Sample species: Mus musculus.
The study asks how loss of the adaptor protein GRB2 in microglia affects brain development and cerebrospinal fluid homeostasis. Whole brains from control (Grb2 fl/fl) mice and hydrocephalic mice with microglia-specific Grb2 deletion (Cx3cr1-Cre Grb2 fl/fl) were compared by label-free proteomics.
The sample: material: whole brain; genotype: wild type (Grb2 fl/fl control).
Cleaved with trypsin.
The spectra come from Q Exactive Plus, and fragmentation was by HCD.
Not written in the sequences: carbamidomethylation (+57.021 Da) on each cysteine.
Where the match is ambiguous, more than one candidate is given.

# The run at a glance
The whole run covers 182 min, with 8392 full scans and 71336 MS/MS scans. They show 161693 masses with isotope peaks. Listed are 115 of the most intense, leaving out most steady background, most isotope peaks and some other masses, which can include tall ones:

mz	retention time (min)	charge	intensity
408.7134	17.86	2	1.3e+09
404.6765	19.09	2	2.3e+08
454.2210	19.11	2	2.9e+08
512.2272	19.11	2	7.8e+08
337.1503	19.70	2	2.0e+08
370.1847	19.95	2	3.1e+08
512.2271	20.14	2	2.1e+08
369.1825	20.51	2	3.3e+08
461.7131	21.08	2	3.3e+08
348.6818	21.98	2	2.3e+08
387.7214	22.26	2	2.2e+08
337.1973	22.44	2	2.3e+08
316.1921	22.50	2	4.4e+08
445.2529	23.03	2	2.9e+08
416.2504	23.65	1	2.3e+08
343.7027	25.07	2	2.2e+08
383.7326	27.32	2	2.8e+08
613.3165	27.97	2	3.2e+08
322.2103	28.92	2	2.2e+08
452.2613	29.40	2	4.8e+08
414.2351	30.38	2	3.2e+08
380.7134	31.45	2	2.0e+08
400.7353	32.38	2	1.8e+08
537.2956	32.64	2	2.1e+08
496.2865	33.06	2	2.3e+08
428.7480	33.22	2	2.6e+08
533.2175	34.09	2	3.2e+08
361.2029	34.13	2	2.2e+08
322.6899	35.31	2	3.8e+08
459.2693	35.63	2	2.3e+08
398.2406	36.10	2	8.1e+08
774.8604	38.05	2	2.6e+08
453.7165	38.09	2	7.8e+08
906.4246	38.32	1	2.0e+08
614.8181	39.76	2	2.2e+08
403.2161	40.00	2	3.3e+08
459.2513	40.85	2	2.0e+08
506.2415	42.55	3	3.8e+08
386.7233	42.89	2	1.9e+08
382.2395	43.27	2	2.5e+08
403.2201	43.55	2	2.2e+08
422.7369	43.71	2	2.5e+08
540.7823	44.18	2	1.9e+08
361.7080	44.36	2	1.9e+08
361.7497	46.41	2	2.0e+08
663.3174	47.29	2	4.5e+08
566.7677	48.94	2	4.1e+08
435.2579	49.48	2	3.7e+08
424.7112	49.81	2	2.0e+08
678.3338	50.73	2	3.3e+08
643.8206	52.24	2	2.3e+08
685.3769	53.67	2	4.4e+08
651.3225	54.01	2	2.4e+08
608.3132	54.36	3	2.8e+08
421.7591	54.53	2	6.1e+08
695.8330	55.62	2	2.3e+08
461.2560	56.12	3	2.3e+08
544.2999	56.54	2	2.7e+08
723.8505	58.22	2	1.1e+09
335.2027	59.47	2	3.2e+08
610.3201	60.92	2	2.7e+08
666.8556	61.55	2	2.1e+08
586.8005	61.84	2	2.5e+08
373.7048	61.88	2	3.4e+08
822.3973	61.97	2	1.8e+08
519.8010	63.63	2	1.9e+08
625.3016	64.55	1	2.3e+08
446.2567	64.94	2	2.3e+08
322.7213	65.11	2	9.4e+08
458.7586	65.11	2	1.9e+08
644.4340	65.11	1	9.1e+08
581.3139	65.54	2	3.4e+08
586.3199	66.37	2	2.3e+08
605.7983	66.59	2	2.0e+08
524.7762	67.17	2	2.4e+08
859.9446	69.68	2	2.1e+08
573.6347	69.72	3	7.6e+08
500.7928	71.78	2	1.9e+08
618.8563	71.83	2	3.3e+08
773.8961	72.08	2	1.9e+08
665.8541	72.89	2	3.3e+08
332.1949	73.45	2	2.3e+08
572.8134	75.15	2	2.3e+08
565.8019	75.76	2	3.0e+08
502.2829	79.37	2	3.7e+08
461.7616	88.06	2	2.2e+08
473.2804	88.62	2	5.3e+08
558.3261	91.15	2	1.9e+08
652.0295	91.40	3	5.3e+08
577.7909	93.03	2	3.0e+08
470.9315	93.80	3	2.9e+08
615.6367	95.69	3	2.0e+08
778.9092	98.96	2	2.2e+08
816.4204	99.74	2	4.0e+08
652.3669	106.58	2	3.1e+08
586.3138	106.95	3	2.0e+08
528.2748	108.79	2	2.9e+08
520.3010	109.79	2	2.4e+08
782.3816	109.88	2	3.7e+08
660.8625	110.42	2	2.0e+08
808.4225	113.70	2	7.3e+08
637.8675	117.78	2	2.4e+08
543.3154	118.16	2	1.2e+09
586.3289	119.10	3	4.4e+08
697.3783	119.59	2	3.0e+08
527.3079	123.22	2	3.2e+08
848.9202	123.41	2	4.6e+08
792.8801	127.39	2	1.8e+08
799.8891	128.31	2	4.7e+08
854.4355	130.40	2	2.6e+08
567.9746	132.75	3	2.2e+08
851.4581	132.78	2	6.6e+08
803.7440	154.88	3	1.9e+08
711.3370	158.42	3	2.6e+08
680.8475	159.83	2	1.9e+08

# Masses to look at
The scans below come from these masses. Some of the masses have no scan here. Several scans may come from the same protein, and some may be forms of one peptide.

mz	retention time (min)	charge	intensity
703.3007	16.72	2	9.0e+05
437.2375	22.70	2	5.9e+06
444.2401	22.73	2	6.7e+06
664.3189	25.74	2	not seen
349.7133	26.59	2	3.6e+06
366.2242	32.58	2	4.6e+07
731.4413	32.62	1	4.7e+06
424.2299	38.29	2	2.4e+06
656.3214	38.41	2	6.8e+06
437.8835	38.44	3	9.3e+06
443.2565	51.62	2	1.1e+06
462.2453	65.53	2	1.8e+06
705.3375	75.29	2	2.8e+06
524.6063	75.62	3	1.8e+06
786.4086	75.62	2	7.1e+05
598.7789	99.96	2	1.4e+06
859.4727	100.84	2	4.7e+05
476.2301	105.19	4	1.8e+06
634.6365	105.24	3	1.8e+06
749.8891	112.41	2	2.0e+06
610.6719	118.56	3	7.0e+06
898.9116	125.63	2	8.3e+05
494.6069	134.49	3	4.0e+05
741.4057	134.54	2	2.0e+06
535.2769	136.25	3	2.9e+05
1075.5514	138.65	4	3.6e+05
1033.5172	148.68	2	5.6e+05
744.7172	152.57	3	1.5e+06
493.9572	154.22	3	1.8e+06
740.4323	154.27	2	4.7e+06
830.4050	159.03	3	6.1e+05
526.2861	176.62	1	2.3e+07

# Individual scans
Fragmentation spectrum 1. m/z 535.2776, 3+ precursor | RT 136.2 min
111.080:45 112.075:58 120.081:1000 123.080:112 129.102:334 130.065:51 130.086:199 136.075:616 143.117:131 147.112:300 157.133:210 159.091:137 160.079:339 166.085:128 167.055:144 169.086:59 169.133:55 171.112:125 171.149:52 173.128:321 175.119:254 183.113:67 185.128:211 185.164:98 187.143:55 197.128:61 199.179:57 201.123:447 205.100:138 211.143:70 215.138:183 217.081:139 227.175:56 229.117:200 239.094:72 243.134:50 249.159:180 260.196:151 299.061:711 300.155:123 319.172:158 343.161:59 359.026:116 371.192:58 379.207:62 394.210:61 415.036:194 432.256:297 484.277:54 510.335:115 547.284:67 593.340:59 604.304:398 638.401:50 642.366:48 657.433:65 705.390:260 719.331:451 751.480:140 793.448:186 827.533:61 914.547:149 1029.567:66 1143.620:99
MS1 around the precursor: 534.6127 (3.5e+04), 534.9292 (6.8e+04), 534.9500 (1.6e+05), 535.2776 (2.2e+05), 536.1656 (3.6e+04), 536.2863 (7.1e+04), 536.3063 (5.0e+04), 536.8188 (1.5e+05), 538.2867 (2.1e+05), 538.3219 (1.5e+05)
Labelled peaks:
129.10	y1-H2O
130.09	y1-NH3
136.08	imm. Y
147.11	y1
187.14	y3^2
205.10	a2
260.20	y2
510.34	y4
638.40	y5
751.48	y6
914.55	y7
1029.57	y8
1143.62	y9
Sequences that fit:
1. MTDLNDYLQHILK	99%
Protein: Coatomer subunit beta (Copb1, Q9JIF7)

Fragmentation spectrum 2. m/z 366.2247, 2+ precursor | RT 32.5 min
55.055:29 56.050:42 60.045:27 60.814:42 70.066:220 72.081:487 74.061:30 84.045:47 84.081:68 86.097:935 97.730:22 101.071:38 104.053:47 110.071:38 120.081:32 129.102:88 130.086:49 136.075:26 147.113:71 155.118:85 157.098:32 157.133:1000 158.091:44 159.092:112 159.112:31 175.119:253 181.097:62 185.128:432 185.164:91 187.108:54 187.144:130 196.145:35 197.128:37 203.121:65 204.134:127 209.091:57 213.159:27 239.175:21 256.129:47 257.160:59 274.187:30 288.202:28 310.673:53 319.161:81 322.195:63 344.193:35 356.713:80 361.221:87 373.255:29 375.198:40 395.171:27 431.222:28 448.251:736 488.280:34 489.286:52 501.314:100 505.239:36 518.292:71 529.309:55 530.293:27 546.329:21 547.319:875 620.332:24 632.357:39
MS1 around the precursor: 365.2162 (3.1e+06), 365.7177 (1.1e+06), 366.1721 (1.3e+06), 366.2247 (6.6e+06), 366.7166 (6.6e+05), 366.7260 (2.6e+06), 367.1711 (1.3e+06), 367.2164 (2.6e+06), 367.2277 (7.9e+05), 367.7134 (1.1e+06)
Labelled peaks:
60.05	imm. S
72.08	imm. V
86.10	imm. L/I
157.13	a2
158.09	y1-NH3
159.11	int(VS-CO)
175.12	y1
185.13	b2
185.16	int(LV-CO)
187.11	int(VS)
213.16	int(LV)
257.16	y2-NH3
274.19	y2
322.20	y6-NH3^2
344.19	y3-NH3
361.22	y3
431.22	y4-NH3
448.25	y4
529.31	y5-H2O
530.29	y5-NH3
547.32	y5
Sequences that fit:
1. ALVSSVR	99%
Protein: Albumin (Alb, P07724)

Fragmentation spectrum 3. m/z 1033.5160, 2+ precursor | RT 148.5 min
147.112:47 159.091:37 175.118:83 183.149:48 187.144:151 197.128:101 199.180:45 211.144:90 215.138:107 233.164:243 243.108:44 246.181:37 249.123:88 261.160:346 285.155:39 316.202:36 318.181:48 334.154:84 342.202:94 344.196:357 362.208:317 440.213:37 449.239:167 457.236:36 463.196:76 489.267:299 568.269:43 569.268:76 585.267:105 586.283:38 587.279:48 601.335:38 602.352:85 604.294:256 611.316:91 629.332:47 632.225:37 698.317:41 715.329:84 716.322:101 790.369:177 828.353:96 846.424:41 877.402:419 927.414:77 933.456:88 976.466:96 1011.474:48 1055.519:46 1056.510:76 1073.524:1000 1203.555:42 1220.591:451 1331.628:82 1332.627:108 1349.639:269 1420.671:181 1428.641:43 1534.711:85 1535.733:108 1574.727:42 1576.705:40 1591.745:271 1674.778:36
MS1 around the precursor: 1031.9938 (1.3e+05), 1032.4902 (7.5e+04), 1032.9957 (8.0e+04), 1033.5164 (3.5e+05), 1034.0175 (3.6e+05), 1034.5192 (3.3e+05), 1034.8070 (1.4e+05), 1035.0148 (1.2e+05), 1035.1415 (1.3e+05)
Labelled peaks:
147.11	y1
159.09	imm. W
187.14	int(TL-CO)
197.13	int(PV)
215.14	int(TL)
233.16	a2
243.11	int(GNA)
246.18	y2
249.12	int(FT)
261.16	b2
285.16	int(LGN)
344.20	b3-H2O
362.21	b3
489.27	y4
585.27	int(PVSWD)
586.28	y5-H2O
604.29	y5
629.33	b6-NH3
790.37	y6
846.42	b8
877.40	y7
976.47	y8
1055.52	y9-H2O
1056.51	y9-NH3
1073.52	y9
1203.56	y10-NH3
1220.59	y10
1331.63	y11-H2O
1332.63	y11-NH3
1349.64	y11
1420.67	y12
1534.71	y13
1574.73	y14-NH3
1591.75	y14
1674.78	b15-NH3
Sequences that fit:
1. IFTLGNAEFPVSWDNEVK	99%
Protein: Actin-histidine N-methyltransferase (Setd3, Q91WC0)

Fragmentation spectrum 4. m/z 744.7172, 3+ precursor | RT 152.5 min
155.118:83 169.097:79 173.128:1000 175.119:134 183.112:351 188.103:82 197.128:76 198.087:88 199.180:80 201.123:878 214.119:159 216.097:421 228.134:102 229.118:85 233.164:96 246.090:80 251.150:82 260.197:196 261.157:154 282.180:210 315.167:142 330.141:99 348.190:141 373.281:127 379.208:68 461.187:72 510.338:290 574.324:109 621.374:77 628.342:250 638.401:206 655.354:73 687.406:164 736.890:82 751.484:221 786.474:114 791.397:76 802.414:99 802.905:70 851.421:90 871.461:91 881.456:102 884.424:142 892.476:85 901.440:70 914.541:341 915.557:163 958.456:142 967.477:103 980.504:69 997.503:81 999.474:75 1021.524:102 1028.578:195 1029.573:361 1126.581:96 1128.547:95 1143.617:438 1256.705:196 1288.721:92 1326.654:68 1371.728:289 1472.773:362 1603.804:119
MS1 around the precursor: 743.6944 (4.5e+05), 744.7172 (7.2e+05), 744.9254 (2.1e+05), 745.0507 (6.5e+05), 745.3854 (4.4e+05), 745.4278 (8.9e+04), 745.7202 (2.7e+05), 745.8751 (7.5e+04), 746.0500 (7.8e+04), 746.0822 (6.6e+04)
Against scan 1, this peptide measures about 628.32 Da heavier. Recurring here: scan 1's y2, y4, y5, y6, y7, y8 and y9.
Labelled peaks:
173.13	a2
183.11	b2-H2O
188.10	int(NT-CO)
198.09	int(NT-H2O)
201.12	b2
214.12	int(VN)
216.10	int(NT)
228.13	int(LN)
229.12	int(DL)
246.09	int(NM)
251.15	int(HI)
260.20	y2
282.18	b3-H2O
315.17	int(TVN)
330.14	int(NTN)
373.28	y3
379.21	int(LQH)
510.34	y4
621.37	y5-NH3
638.40	y5
736.89	y12^2
751.48	y6
802.41	y13^2
901.44	y15-NH3^2
914.54	y7
958.46	y16-NH3^2
1029.57	y8
1126.58	y9-NH3
1143.62	y9
1256.71	y10
1371.73	y11
1472.77	y12
1603.80	y13
Sequences that fit:
1. VTVNTNMTDLNDYLQHILK	99%
Protein: Coatomer subunit beta (Copb1, Q9JIF7)
Likely interfering peptide: SIFLNQVLAEINK, charge 2, m/z 744.93; its peaks: y2 261.16, b3 348.19, y5 574.32, y6 687.41, y7 786.47, y9 1028.58, y11 1288.72

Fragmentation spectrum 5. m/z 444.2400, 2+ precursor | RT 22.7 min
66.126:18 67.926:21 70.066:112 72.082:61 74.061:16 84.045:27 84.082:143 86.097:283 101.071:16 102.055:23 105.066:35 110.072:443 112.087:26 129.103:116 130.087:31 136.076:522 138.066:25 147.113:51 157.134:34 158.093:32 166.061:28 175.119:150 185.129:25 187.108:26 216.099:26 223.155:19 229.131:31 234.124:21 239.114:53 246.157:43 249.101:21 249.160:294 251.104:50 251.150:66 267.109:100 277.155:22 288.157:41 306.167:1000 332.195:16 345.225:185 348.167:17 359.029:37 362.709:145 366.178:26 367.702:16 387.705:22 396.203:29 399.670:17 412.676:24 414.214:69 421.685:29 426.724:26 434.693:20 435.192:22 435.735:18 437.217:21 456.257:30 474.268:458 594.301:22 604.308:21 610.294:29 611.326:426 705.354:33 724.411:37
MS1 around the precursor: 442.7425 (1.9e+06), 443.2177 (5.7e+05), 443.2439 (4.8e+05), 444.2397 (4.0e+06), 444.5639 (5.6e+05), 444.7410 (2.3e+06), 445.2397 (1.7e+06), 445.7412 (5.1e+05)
Labelled peaks:
72.08	imm. V
84.05	imm. E-H2O
86.10	imm. L/I
102.06	imm. E
110.07	imm. H
112.09	imm. R-NH3
136.08	imm. Y
158.09	y1-NH3
175.12	y1
223.16	int(LH-CO)
229.13	y2-NH3
239.11	int(HE-CO)
246.16	y2
249.16	a2
251.15	int(LH)
267.11	int(HE)
277.16	b2
306.17	y5^2
345.23	y3
348.17	int(HEV-H2O)
362.71	y6^2
366.18	int(HEV)
396.20	b3-H2O
414.21	b3
437.22	int(HEVA)
456.26	y4-H2O
474.27	y4
594.30	y5-NH3
611.33	y5
724.41	y6
Sequences that fit:
1. YLHEVAR	95%
Protein: Albumin (Alb, P07724) (or a close relative)

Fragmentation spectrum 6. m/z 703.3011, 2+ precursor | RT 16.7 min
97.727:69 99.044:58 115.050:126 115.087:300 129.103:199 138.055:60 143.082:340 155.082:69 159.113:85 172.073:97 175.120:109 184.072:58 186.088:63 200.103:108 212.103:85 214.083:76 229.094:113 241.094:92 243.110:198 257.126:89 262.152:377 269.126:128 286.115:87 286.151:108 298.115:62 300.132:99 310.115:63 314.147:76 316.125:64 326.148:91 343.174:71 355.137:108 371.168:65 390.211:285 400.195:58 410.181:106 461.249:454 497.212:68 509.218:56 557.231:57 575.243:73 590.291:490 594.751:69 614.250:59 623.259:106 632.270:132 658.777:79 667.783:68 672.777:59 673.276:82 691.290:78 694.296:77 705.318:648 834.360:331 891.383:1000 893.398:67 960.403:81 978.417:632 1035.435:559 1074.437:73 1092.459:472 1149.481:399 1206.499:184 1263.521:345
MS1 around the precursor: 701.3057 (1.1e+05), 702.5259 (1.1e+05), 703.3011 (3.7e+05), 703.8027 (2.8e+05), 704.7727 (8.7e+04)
Labelled peaks:
115.05	int(GG)
115.09	a2
143.08	b2
172.07	int(GGG)
175.12	y1
186.09	int(AGG)
200.10	b3
229.09	int(GGGG)
243.11	int(AGGG)
257.13	b4
262.15	y2
286.15	a5
314.15	b5
343.17	a6
371.17	b6
390.21	y3
410.18	b7-H2O
461.25	y4
497.21	b8-H2O
509.22	y10-H2O^2
575.24	y12^2
590.29	y5
594.75	y13-H2O^2
623.26	y14-H2O^2
632.27	y14^2
658.78	y15-H2O^2
667.78	y15^2
694.30	parent-H2O^2
705.32	y6
834.36	y7
891.38	y8
960.40	y9-H2O
978.42	y9
1035.44	y10
1092.46	y11
1149.48	y12
1206.50	y13
1263.52	y14
Sequences that fit:
1. AAGGGGGSGEDEAQSR	99%
Protein: Golgi phosphoprotein 3 (Golph3, Q9CRA5)

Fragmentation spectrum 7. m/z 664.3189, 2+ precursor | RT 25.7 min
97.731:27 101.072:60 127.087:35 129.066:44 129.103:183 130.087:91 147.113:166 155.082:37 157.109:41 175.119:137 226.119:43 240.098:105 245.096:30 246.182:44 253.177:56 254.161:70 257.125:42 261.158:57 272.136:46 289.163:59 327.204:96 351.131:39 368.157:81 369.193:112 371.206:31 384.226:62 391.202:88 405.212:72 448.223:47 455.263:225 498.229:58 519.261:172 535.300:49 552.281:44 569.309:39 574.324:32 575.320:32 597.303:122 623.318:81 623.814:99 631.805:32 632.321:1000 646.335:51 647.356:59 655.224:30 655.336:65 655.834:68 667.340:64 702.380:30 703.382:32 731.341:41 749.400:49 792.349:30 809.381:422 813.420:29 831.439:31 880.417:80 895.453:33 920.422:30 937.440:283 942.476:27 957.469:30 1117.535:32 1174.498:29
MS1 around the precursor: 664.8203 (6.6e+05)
Labelled peaks:
129.10	y1-H2O
130.09	y1-NH3
147.11	y1
226.12	int(AGP)
254.16	b2
327.20	y3-CH4SO
369.19	b3
384.23	y4-CH4SO
391.20	y3
448.22	y4
455.26	y5-CH4SO
498.23	b4
519.26	y5
569.31	a5
597.30	b5
632.32	parent-CH4SO^2
667.34	y7-CH4SO
731.34	y7
792.35	b7-NH3
809.38	b7
880.42	b8
895.45	y9-CH4SO
937.44	b9
1117.54	b11-CH4SO
Sequences that fit:
1. RPDEVPDAGPM(+15.99)K	99%
Protein: Isoform 3 of Neuroplastin (Nptn, P97300-3)

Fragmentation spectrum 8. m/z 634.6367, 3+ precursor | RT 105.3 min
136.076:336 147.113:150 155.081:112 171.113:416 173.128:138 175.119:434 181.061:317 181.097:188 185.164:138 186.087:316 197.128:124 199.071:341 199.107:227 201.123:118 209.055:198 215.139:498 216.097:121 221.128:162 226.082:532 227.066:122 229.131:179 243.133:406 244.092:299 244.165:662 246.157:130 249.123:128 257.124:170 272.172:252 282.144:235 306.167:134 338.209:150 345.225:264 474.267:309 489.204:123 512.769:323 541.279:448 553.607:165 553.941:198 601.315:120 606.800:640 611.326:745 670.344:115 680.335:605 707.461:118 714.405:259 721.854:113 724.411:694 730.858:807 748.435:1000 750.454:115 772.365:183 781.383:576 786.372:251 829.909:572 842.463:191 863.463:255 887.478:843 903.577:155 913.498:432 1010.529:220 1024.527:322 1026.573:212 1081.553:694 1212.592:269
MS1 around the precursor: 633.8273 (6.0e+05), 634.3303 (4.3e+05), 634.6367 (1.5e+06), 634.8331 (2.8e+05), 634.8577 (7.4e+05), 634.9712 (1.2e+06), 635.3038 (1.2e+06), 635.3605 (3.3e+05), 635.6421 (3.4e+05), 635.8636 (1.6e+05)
Compared with scan 5, this peptide measures about 1014.42 Da heavier. Shared peaks include that scan's y1, y2, y3, y4, y5, y5^2 and y6.
Labelled peaks:
136.08	imm. Y
171.11	int(VA)
175.12	y1
181.10	int(PT-H2O)
199.11	int(PT)
216.10	a2
221.13	int(TF-CO)
226.08	b2-H2O
227.07	b2-NH3
229.13	y2-NH3
244.09	b2
246.16	y2
249.12	int(TF)
306.17	y5^2
345.23	y3
474.27	y4
512.77	y8^2
541.28	y9^2
553.61	y14^3
553.94	y14^3+i
606.80	y10^2
611.33	y5
680.34	y11^2
721.85	y12-H2O^2
724.41	y6
730.86	y12^2
781.38	y13^2
829.91	y14^2
887.48	y7
1024.53	y8
1081.55	y9
1212.59	y10
Sequences that fit:
1. ENPTTFMGHYLHEVAR	99%
Protein: Albumin (Alb, P07724)
Likely interfering peptide: ELIAQLELDPK, charge 2, m/z 634.86; its peaks: y1 147.11, b2 243.13, y2 244.17, y5 601.32, y6 714.41, y7 842.46, y8 913.50

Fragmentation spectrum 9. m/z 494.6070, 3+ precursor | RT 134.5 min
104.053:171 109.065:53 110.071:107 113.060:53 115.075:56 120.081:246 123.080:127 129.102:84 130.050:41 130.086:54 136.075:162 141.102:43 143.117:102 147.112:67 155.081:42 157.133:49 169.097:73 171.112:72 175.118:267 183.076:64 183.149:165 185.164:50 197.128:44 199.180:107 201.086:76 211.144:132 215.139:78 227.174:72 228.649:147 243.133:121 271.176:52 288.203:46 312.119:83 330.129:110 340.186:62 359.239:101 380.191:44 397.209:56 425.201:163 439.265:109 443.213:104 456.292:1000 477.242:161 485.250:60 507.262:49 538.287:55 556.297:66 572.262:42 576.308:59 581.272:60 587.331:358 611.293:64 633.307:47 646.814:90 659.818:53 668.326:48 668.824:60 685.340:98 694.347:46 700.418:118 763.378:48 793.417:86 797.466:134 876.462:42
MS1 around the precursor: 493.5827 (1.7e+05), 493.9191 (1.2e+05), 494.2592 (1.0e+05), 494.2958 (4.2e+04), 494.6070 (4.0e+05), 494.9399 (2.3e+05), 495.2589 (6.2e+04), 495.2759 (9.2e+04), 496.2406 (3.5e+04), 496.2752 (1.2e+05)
Labelled peaks:
104.05	imm. M
141.10	int(PA-CO)
169.10	int(PA)
175.12	y1
183.08	b2-H2O
183.15	int(PL-CO)
199.18	int(LL-CO)
201.09	b2
211.14	int(PL)
215.14	int(EL-CO)
227.17	int(LL)
228.65	y4^2
243.13	int(EL)
271.18	y2-NH3
288.20	y2
312.12	b3-H2O
330.13	b3
340.19	int(LEP)
359.24	y3
425.20	b4-H2O
439.27	y4-NH3
443.21	b4
456.29	y4
538.29	b5-H2O
556.30	b5
587.33	y5
685.34	b6
700.42	y6
797.47	y7
Sequences that fit:
1. EAELLEPLMPAIR	99%
Protein: Coatomer subunit beta (Copb1, Q9JIF7)

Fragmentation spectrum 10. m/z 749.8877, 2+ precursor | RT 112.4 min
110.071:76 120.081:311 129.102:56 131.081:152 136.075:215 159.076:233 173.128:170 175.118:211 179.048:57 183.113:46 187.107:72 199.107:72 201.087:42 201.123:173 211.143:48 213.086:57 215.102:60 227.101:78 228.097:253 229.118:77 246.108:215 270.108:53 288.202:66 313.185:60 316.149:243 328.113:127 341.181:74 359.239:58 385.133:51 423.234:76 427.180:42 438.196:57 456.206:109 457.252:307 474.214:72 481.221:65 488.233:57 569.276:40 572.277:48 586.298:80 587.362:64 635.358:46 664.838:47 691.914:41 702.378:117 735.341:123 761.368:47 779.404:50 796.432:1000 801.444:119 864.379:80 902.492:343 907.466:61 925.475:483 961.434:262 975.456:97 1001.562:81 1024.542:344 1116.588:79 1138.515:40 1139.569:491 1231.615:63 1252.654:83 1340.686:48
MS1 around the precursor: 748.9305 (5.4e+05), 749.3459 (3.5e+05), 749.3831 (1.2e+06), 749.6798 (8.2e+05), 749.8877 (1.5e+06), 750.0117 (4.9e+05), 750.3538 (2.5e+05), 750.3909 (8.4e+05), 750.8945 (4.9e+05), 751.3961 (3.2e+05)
Labelled peaks:
175.12	y1
288.20	y2
359.24	y3
664.84	y12^2
702.38	y6
801.44	y7
902.49	y8
1001.56	y9
1116.59	y10
1231.62	y11
Sequences that fit:
1. LGPDDVTVDIDAIR	99%
Protein: Ubiquitin-protein ligase E3A (Ube3a, O08759)

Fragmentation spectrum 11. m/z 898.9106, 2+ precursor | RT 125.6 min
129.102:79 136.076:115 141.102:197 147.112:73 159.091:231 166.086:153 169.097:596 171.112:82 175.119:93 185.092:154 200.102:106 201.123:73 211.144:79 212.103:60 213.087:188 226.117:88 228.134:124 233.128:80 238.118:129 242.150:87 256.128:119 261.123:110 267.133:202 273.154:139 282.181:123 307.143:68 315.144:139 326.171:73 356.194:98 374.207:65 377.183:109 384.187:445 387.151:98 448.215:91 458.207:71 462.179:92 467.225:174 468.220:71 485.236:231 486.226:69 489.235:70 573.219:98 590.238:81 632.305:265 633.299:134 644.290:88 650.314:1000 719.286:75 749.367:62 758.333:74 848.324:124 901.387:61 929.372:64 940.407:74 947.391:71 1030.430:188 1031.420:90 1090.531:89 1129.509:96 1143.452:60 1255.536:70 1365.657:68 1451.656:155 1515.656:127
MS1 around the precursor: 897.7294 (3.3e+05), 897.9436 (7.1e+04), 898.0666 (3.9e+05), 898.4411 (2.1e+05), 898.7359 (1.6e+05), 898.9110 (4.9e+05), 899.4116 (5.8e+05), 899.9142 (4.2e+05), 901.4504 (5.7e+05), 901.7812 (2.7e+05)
Labelled peaks:
129.10	y1-H2O
136.08	imm. Y
141.10	a2
147.11	y1
169.10	b2
282.18	b3
307.14	y2
758.33	y12^2
1255.54	y10
1451.66	y12-CH4SO
1515.66	y12
Sequences that fit:
1. PALPYLDVDM(+15.99)MDICK	30%
2. PALPYLDVDMM(+15.99)DICK	25%
Same sequence; the site is what is uncertain.
Protein: COP9 signalosome complex subunit 3 (Cops3, O88543), if the peptide is right

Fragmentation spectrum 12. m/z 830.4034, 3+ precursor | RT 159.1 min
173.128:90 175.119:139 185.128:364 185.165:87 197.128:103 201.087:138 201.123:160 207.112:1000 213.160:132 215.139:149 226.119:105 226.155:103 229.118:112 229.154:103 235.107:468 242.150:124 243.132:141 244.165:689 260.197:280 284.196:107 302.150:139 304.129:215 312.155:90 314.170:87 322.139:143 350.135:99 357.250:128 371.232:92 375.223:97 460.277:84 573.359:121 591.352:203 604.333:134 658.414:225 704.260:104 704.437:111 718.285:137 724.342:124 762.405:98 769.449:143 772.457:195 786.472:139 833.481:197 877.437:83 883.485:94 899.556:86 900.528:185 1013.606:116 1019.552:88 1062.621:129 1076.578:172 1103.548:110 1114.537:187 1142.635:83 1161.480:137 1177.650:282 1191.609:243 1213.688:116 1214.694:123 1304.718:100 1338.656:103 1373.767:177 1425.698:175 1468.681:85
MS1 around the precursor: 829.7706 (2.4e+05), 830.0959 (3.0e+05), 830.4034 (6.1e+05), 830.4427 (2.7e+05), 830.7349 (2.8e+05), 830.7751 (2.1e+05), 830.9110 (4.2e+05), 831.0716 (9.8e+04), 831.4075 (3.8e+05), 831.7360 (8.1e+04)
Labelled peaks: none
Sequences that fit: not identified
Seems to contain ions of: LEGDSTDLSDQIAELQAQIAELK, charge 3, m/z 829.75; its peaks: b2 243.13, y2 260.20, y4 460.28, y5 573.36, b7 718.29, y7 772.46, y10 1142.64

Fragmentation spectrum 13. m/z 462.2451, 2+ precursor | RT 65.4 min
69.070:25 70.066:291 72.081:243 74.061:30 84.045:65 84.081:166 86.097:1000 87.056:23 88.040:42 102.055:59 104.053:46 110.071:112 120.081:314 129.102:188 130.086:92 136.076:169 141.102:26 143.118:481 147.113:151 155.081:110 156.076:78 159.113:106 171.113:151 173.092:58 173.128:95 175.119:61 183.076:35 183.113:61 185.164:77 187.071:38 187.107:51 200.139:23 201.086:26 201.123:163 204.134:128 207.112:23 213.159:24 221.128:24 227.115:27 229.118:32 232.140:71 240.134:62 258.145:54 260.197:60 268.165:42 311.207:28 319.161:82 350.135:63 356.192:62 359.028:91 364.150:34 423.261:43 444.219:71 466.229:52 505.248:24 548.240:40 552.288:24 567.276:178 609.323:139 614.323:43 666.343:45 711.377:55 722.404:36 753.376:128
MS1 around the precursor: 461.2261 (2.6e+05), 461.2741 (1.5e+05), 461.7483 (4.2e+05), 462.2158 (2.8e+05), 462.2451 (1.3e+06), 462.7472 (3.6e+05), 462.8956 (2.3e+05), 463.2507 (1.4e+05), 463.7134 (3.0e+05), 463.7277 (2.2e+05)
Labelled peaks:
72.08	imm. V
74.06	imm. T
84.08	imm. K-NH3
86.10	imm. L/I
88.04	imm. D
120.08	imm. F
129.10	y1-H2O
130.09	y1-NH3
143.12	a2
147.11	y1
171.11	b2
173.13	int(LS-CO)
183.11	int(LS-H2O)
187.11	y2-NH3
201.12	int(LS)
204.13	y2
240.13	b3-H2O
258.15	b3
319.16	y3
364.15	int(TFD)
466.23	y4
567.28	y5
666.34	y6
753.38	y7
Sequences that fit:
1. GLSVTFDGK	99%
Protein: Actin-histidine N-methyltransferase (Setd3, Q91WC0)

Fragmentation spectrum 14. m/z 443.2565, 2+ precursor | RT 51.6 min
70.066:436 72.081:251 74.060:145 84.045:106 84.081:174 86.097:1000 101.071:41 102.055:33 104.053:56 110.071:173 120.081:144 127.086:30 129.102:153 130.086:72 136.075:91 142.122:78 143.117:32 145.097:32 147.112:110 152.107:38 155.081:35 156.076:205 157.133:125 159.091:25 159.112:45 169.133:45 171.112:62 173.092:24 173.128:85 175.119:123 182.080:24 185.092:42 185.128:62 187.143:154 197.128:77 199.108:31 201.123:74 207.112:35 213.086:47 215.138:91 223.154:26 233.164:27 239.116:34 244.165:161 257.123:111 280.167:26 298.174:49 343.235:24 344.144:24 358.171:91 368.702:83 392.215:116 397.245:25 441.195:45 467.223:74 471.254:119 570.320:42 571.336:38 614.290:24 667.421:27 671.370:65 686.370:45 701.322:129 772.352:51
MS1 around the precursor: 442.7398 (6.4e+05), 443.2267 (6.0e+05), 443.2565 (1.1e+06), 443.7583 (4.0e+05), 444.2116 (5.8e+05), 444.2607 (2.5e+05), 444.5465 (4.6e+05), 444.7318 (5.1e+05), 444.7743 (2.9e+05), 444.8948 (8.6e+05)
Labelled peaks:
72.08	imm. V
74.06	imm. T
86.10	imm. L/I
110.07	imm. H
156.08	y1
173.13	int(TV-CO)
187.14	a2
197.13	b2-H2O
201.12	int(TV)
215.14	b2
239.12	y2-H2O
257.12	y2
298.17	b3-H2O
358.17	y3
397.25	b4-H2O
471.25	y4
570.32	y5
671.37	y6
Sequences that fit:
1. LTTVLTTH	99%
Protein: Hydroxyacylglutathione hydrolase, mitochondrial (Hagh, Q99KB8)

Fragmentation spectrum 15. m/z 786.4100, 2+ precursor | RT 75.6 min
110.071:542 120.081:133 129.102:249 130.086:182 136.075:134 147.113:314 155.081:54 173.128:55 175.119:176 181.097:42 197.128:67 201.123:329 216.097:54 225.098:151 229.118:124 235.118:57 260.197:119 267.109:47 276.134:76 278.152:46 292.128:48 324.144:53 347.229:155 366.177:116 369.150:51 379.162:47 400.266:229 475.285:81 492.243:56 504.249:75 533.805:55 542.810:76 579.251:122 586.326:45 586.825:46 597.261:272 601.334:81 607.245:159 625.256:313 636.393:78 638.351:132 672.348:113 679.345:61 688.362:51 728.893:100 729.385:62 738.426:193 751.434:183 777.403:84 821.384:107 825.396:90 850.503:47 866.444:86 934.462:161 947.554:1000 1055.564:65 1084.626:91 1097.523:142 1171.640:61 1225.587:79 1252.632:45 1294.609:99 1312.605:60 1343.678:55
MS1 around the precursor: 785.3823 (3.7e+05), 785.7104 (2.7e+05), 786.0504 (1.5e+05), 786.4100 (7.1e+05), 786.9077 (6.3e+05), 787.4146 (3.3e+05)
Labelled peaks:
110.07	imm. H
129.10	y1-H2O
130.09	y1-NH3
136.08	imm. Y
147.11	y1
197.13	int(PV)
201.12	a2
216.10	int(QS)
225.10	int(SH)
229.12	b2
235.12	int(HP)
260.20	y2
292.13	int(YQ)
347.23	y3
379.16	int(YQS)
475.29	y4
492.24	int(LYQS)
533.81	y9-H2O^2
542.81	y9^2
586.33	y10^2
586.83	y10^2+i
597.26	a6
601.33	int(PVLYQ)
607.25	b6-H2O
625.26	b6
638.35	y5
672.35	y12^2
688.36	int(PVLYQS)
728.89	y13^2
751.43	y6
777.40	parent-H2O^2
821.38	b8
850.50	y7
934.46	b9
947.55	y8
1097.52	b10
1171.64	y10
1225.59	b11
1294.61	b12-H2O
1312.61	b12
Sequences that fit:
1. DLGDSHPVLYQSLK	99%
Protein: Ubiquitin-protein ligase E3A (Ube3a, O08759)

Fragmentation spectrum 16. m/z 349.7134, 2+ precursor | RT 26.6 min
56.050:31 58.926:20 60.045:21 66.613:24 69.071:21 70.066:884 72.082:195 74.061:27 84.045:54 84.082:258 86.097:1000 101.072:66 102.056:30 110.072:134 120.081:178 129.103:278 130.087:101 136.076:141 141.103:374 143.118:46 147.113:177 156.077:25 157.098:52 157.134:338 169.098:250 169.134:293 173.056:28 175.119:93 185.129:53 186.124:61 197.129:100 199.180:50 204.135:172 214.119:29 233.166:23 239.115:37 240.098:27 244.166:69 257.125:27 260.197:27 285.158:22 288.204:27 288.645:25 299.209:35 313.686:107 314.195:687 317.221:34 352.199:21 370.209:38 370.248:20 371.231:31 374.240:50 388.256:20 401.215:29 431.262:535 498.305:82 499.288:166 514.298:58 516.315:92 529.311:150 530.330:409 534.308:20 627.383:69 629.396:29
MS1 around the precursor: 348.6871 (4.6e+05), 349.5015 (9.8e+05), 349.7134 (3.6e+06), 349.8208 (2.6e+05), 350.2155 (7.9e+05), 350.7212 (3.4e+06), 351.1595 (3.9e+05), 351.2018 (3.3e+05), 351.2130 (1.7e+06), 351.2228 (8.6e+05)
Labelled peaks:
70.07	imm. P
72.08	imm. V
84.08	imm. K-NH3
86.10	imm. L/I
129.10	y1-H2O
130.09	y1-NH3
141.10	a2
147.11	y1
157.10	int(VG)
169.10	b2
169.13	int(PV-CO)
186.12	y2-H2O
197.13	int(PV)
204.14	y2
214.12	int(VGG)
285.16	int(GGLG)
299.21	y3-H2O
314.20	y7^2
317.22	y3
374.24	y4
431.26	y5
530.33	y6
534.31	b7-H2O
627.38	y7
Sequences that fit:
1. APVGGLGK	99%
Protein: Ubiquitin-protein ligase E3A (Ube3a, O08759)

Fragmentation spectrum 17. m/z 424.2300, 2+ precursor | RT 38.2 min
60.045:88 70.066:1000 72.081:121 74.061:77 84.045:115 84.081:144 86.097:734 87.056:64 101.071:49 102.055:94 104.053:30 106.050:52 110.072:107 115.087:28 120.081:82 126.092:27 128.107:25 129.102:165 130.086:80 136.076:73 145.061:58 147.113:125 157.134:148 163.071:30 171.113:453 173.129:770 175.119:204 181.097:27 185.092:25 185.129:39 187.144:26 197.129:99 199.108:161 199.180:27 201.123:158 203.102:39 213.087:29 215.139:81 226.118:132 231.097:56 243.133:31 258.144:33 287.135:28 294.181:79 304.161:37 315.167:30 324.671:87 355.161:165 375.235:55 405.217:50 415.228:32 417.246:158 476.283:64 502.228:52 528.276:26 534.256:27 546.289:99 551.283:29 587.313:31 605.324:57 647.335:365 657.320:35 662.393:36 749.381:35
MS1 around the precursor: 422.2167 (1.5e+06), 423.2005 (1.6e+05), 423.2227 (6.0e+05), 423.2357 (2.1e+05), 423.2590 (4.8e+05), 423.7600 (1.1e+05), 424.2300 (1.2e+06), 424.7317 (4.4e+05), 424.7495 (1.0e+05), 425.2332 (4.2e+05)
Labelled peaks:
60.05	a1
74.06	imm. T
84.05	imm. E-H2O
86.10	imm. L/I
102.06	imm. E
173.13	a2
175.12	y1
201.12	b2
287.14	y2-NH3
304.16	y2
315.17	y5-H2O^2
415.23	parent-H2O^2
417.25	y3
528.28	y4-H2O
546.29	y4
647.34	y5
Sequences that fit:
1. SLTEIER	98%
Protein: Huntingtin-interacting protein 1 (Hip1, Q8VD75)

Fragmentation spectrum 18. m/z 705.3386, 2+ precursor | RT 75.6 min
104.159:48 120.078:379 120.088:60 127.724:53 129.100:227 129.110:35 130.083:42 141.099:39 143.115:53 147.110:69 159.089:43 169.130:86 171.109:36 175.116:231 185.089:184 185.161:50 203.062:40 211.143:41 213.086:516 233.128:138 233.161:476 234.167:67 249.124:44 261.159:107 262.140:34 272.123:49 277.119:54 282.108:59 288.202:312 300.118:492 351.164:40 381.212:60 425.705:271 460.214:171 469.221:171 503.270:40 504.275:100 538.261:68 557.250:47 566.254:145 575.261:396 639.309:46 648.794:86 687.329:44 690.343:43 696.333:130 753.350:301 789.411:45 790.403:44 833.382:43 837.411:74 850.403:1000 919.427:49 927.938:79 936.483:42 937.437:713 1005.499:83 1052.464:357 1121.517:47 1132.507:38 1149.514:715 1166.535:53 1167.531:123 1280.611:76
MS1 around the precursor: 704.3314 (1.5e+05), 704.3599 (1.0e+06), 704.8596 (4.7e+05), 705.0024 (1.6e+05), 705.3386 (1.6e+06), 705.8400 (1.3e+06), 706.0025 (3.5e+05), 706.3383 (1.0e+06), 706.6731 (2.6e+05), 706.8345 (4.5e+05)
Labelled peaks:
120.08	imm. F
213.09	int(PD)
249.12	int(FE-CO)
261.16	b2
277.12	int(FE)
282.11	int(PDS-H2O)
300.12	int(PDS)
425.71	y8^2
460.21	y9-H2O^2
469.22	y9^2
538.26	y4
566.25	y11-H2O^2
575.26	y11^2
639.31	y5
648.79	y12^2
696.33	y6
753.35	y7
833.38	y8-NH3
850.40	y8
919.43	y9-H2O
937.44	y9
1052.46	y10
1149.51	y11
Sequences that fit:
1. IFPDSPGGTSFER	99%
Protein: NADH dehydrogenase [ubiquinone] 1 beta subcomplex subunit 9 (Ndufb9, Q9CQJ8)

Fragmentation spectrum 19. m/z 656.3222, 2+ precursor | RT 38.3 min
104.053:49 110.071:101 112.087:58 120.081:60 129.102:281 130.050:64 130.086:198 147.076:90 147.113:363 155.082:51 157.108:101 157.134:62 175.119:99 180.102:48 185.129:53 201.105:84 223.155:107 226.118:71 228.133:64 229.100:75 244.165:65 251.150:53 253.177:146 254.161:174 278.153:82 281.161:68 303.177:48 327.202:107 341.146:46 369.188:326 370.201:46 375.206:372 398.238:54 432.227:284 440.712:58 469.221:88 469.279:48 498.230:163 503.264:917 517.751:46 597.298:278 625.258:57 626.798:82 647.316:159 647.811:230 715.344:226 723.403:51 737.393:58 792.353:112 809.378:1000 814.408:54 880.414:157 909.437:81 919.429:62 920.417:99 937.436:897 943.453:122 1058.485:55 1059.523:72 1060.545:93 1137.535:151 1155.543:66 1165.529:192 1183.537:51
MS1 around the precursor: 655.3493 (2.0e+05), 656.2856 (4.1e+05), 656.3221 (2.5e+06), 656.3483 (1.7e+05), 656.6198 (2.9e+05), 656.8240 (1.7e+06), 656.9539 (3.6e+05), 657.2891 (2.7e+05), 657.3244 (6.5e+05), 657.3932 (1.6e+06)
Compared with scan 7, this peptide measures about 15.99 Da lighter. The peaks in common include that scan's b2, b3, b4, b5, b7, b8, b9 and y1. Shifted by that mass: scan 7's y3 to 375.21, y4 to 432.23, y5 to 503.26, y7 to 715.34.
Labelled peaks:
104.05	imm. M
112.09	imm. R-NH3
129.10	y1-H2O
130.09	y1-NH3
147.11	y1
155.08	int(GP)
201.11	int(PM-CO)
226.12	int(AGP)
229.10	int(PM)
254.16	b2
278.15	y2
341.15	int(PDAG)
369.19	b3
375.21	y3
432.23	y4
440.71	b8^2
469.22	b9^2
498.23	b4
503.26	y5
517.75	b10^2
597.30	b5
647.32	parent-H2O^2
647.81	parent-NH3^2
715.34	y7
792.35	b7-NH3
809.38	b7
814.41	y8
880.41	b8
909.44	a9
919.43	b9-H2O
920.42	b9-NH3
937.44	b9
943.45	y9
1058.49	y10
1137.54	a11
1155.54	y11
1165.53	b11
Sequences that fit:
1. RPDEVPDAGPMK	99%
Protein: Isoform 3 of Neuroplastin (Nptn, P97300-3)

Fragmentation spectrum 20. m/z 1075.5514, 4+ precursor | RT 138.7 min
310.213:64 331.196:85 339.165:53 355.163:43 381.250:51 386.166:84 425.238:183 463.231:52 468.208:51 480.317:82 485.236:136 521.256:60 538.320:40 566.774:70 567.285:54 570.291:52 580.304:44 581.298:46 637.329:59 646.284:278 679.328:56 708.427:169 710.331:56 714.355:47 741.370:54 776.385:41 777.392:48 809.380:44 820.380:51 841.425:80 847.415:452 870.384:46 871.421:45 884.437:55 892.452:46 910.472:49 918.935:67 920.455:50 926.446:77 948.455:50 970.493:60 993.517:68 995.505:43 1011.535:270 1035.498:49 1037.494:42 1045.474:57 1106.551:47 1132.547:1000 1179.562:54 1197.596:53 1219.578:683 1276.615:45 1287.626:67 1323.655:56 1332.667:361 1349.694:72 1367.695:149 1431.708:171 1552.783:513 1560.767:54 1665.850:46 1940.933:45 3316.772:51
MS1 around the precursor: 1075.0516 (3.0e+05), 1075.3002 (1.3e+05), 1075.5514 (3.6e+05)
Labelled peaks: none
Sequences that fit: not identified

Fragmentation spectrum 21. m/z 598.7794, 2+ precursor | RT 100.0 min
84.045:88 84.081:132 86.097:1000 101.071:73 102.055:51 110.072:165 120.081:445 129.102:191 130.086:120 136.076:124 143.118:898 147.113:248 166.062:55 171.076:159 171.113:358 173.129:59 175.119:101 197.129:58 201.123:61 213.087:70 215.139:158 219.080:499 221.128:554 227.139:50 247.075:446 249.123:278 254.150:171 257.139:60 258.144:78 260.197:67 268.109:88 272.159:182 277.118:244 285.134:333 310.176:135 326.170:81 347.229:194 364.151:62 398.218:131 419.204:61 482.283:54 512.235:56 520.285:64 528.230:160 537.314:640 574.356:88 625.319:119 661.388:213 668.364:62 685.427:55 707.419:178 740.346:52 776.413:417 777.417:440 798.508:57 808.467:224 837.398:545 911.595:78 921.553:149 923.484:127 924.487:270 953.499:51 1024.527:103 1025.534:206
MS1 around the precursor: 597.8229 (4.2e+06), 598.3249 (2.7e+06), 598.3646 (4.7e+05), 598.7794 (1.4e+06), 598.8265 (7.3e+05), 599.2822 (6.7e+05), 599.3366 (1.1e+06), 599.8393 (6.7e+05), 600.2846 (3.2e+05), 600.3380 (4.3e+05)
Labelled peaks:
84.08	imm. K-NH3
86.10	imm. L/I
129.10	y1-H2O
130.09	y1-NH3
136.08	imm. Y
147.11	y1
219.08	a2
247.08	b2
310.18	y2
326.17	int(IPD)
419.20	y7^2
512.24	y4
528.23	int(PDLSD)
625.32	y5
740.35	y6
837.40	y7
Sequences that fit:
1. DMIPDLSDYK	99%
Protein: Dynamin-like GTPase OPA1, mitochondrial (Opa1, P58281)

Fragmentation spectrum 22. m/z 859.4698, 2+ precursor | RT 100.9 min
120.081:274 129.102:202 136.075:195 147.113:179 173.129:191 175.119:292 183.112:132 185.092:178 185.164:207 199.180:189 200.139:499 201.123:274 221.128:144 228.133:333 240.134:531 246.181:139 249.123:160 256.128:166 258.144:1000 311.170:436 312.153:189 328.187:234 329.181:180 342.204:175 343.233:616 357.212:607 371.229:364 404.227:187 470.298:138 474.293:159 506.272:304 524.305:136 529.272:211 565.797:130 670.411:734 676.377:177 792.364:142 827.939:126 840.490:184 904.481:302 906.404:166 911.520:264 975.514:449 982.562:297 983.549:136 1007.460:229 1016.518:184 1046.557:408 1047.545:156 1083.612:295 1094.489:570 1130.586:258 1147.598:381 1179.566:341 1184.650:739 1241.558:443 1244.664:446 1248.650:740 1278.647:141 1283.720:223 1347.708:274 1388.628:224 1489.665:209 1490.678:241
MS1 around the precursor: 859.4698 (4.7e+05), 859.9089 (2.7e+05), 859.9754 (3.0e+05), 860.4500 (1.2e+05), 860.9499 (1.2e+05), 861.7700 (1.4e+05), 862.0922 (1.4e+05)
Labelled peaks:
129.10	y1-H2O
147.11	y1
173.13	a2
183.11	b2-H2O
201.12	b2
240.13	b3-H2O
246.18	y2
258.14	b3
312.15	int(PVD)
328.19	int(VDI)
343.23	a4
357.21	int(SGLV)
371.23	b4
470.30	b5
474.29	y4
524.31	int(PVDIV)
565.80	y11-NH3^2
670.41	y6
904.48	y8
911.52	y9-CH4SO
975.51	y9
982.56	y10-CH4SO
1046.56	y10
1083.61	y11-CH4SO
1130.59	y11-NH3
1147.60	y11
1184.65	y12-CH4SO
1244.66	b13
1248.65	y12
1283.72	y13-CH4SO
1347.71	y13
Sequences that fit:
1. ISGLVTTAASM(+15.99)PVDIVK	99%
Protein: Mitochondrial 2-oxoglutarate/malate carrier protein (Slc25a11, Q9CR62)

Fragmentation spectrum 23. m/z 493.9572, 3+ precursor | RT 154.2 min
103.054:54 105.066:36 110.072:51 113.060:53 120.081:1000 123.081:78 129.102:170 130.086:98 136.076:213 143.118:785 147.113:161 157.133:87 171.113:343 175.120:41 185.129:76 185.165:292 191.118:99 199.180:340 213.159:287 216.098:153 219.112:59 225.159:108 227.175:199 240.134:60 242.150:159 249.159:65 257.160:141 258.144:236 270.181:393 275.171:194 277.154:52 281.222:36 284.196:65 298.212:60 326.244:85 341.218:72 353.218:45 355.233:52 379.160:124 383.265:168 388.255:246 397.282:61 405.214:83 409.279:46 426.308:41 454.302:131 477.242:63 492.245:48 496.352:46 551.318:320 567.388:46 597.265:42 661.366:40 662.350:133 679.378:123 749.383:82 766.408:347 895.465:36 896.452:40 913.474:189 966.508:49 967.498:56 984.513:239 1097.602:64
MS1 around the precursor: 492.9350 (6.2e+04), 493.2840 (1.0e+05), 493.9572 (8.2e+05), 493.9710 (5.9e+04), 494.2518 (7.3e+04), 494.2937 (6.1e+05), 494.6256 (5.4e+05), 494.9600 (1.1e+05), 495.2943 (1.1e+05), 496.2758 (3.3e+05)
Labelled peaks:
120.08	imm. F
129.10	y1-H2O
130.09	y1-NH3
136.08	imm. Y
143.12	a2
147.11	y1
157.13	int(IA-CO)
171.11	b2
185.13	int(IA)
185.17	int(LV-CO)
191.12	int(AF-CO)
199.18	int(LI-CO)
213.16	int(LV)
216.10	int(SQ)
219.11	int(AF)
227.18	int(LI)
242.15	int(LQ)
249.16	int(YL-CO)
257.16	y2-H2O
258.14	y2-NH3
270.18	b3
275.17	y2
277.15	int(YL)
298.21	int(LIA)
326.24	int(LVL)
379.16	int(SQY)
383.27	b4
388.26	y3
397.28	int(VLIA)
405.21	int(QYL)
492.25	int(SQYL)
496.35	b5
551.32	y4
567.39	b6
662.35	y5-NH3
679.38	y5
749.38	y6-NH3
766.41	y6
895.47	y7-H2O
896.45	y7-NH3
913.47	y7
966.51	y8-H2O
984.51	y8
1097.60	y9
Sequences that fit:
1. GLVLIAFSQYLQK	99%
Protein: Albumin (Alb, P07724)

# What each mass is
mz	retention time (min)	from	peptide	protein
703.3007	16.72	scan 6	AAGGGGGSGEDEAQSR	Golph3
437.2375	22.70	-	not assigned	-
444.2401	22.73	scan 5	YLHEVAR	Alb (or a close relative)
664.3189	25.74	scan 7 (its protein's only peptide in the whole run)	RPDEVPDAGPM(+15.99)K	Nptn (rests on one peptide)
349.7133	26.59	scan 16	APVGGLGK	Ube3a
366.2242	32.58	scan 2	ALVSSVR	Alb
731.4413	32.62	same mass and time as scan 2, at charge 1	ALVSSVR	Alb
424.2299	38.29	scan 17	SLTEIER	Hip1
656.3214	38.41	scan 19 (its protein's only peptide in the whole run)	RPDEVPDAGPMK	Nptn (rests on one peptide)
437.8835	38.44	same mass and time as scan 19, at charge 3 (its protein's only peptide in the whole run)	RPDEVPDAGPMK	Nptn (rests on one peptide)
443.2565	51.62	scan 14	LTTVLTTH	Hagh
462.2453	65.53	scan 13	GLSVTFDGK	Setd3
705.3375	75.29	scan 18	IFPDSPGGTSFER	Ndufb9
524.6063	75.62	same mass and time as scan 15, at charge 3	DLGDSHPVLYQSLK	Ube3a
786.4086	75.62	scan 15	DLGDSHPVLYQSLK	Ube3a
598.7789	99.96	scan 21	DMIPDLSDYK	Opa1
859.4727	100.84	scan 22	ISGLVTTAASM(+15.99)PVDIVK	Slc25a11
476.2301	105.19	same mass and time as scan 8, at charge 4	ENPTTFMGHYLHEVAR	Alb
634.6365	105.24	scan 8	ENPTTFMGHYLHEVAR	Alb
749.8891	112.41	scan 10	LGPDDVTVDIDAIR	Ube3a
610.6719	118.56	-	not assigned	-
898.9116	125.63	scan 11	PALPYLDVDM(+15.99)MDICK (only a guess)	Cops3, if the peptide is right
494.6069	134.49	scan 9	EAELLEPLMPAIR	Copb1
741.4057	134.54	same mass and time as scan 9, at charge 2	EAELLEPLMPAIR	Copb1
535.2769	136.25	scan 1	MTDLNDYLQHILK	Copb1
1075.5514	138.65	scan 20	not assigned	-
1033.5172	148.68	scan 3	IFTLGNAEFPVSWDNEVK	Setd3
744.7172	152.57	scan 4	VTVNTNMTDLNDYLQHILK	Copb1
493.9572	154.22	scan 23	GLVLIAFSQYLQK	Alb
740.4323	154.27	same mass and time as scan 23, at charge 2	GLVLIAFSQYLQK	Alb
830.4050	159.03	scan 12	not assigned	-
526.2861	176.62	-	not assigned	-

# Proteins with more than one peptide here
- Scans 1, 4 and 9: 3 peptides of Coatomer subunit beta (Copb1, Q9JIF7). These scans cover residues 129-141 and 853-871 of its 953 residues.
- Scans 2, 5, 8 and 23: 4 peptides of Albumin (Alb, P07724). These scans cover residues 45-57, 153-168 and 213-219 of its 608 residues. 1 of the peptides could also come from a close relative.
- Scans 3 and 13: 2 peptides of Actin-histidine N-methyltransferase (Setd3, Q91WC0). These scans cover residues 66-74 and 408-425 of its 594 residues.
- Scans 10, 15 and 16: 3 peptides of Ubiquitin-protein ligase E3A (Ube3a, O08759). These scans cover residues 222-235, 645-658 and 810-817 of its 870 residues.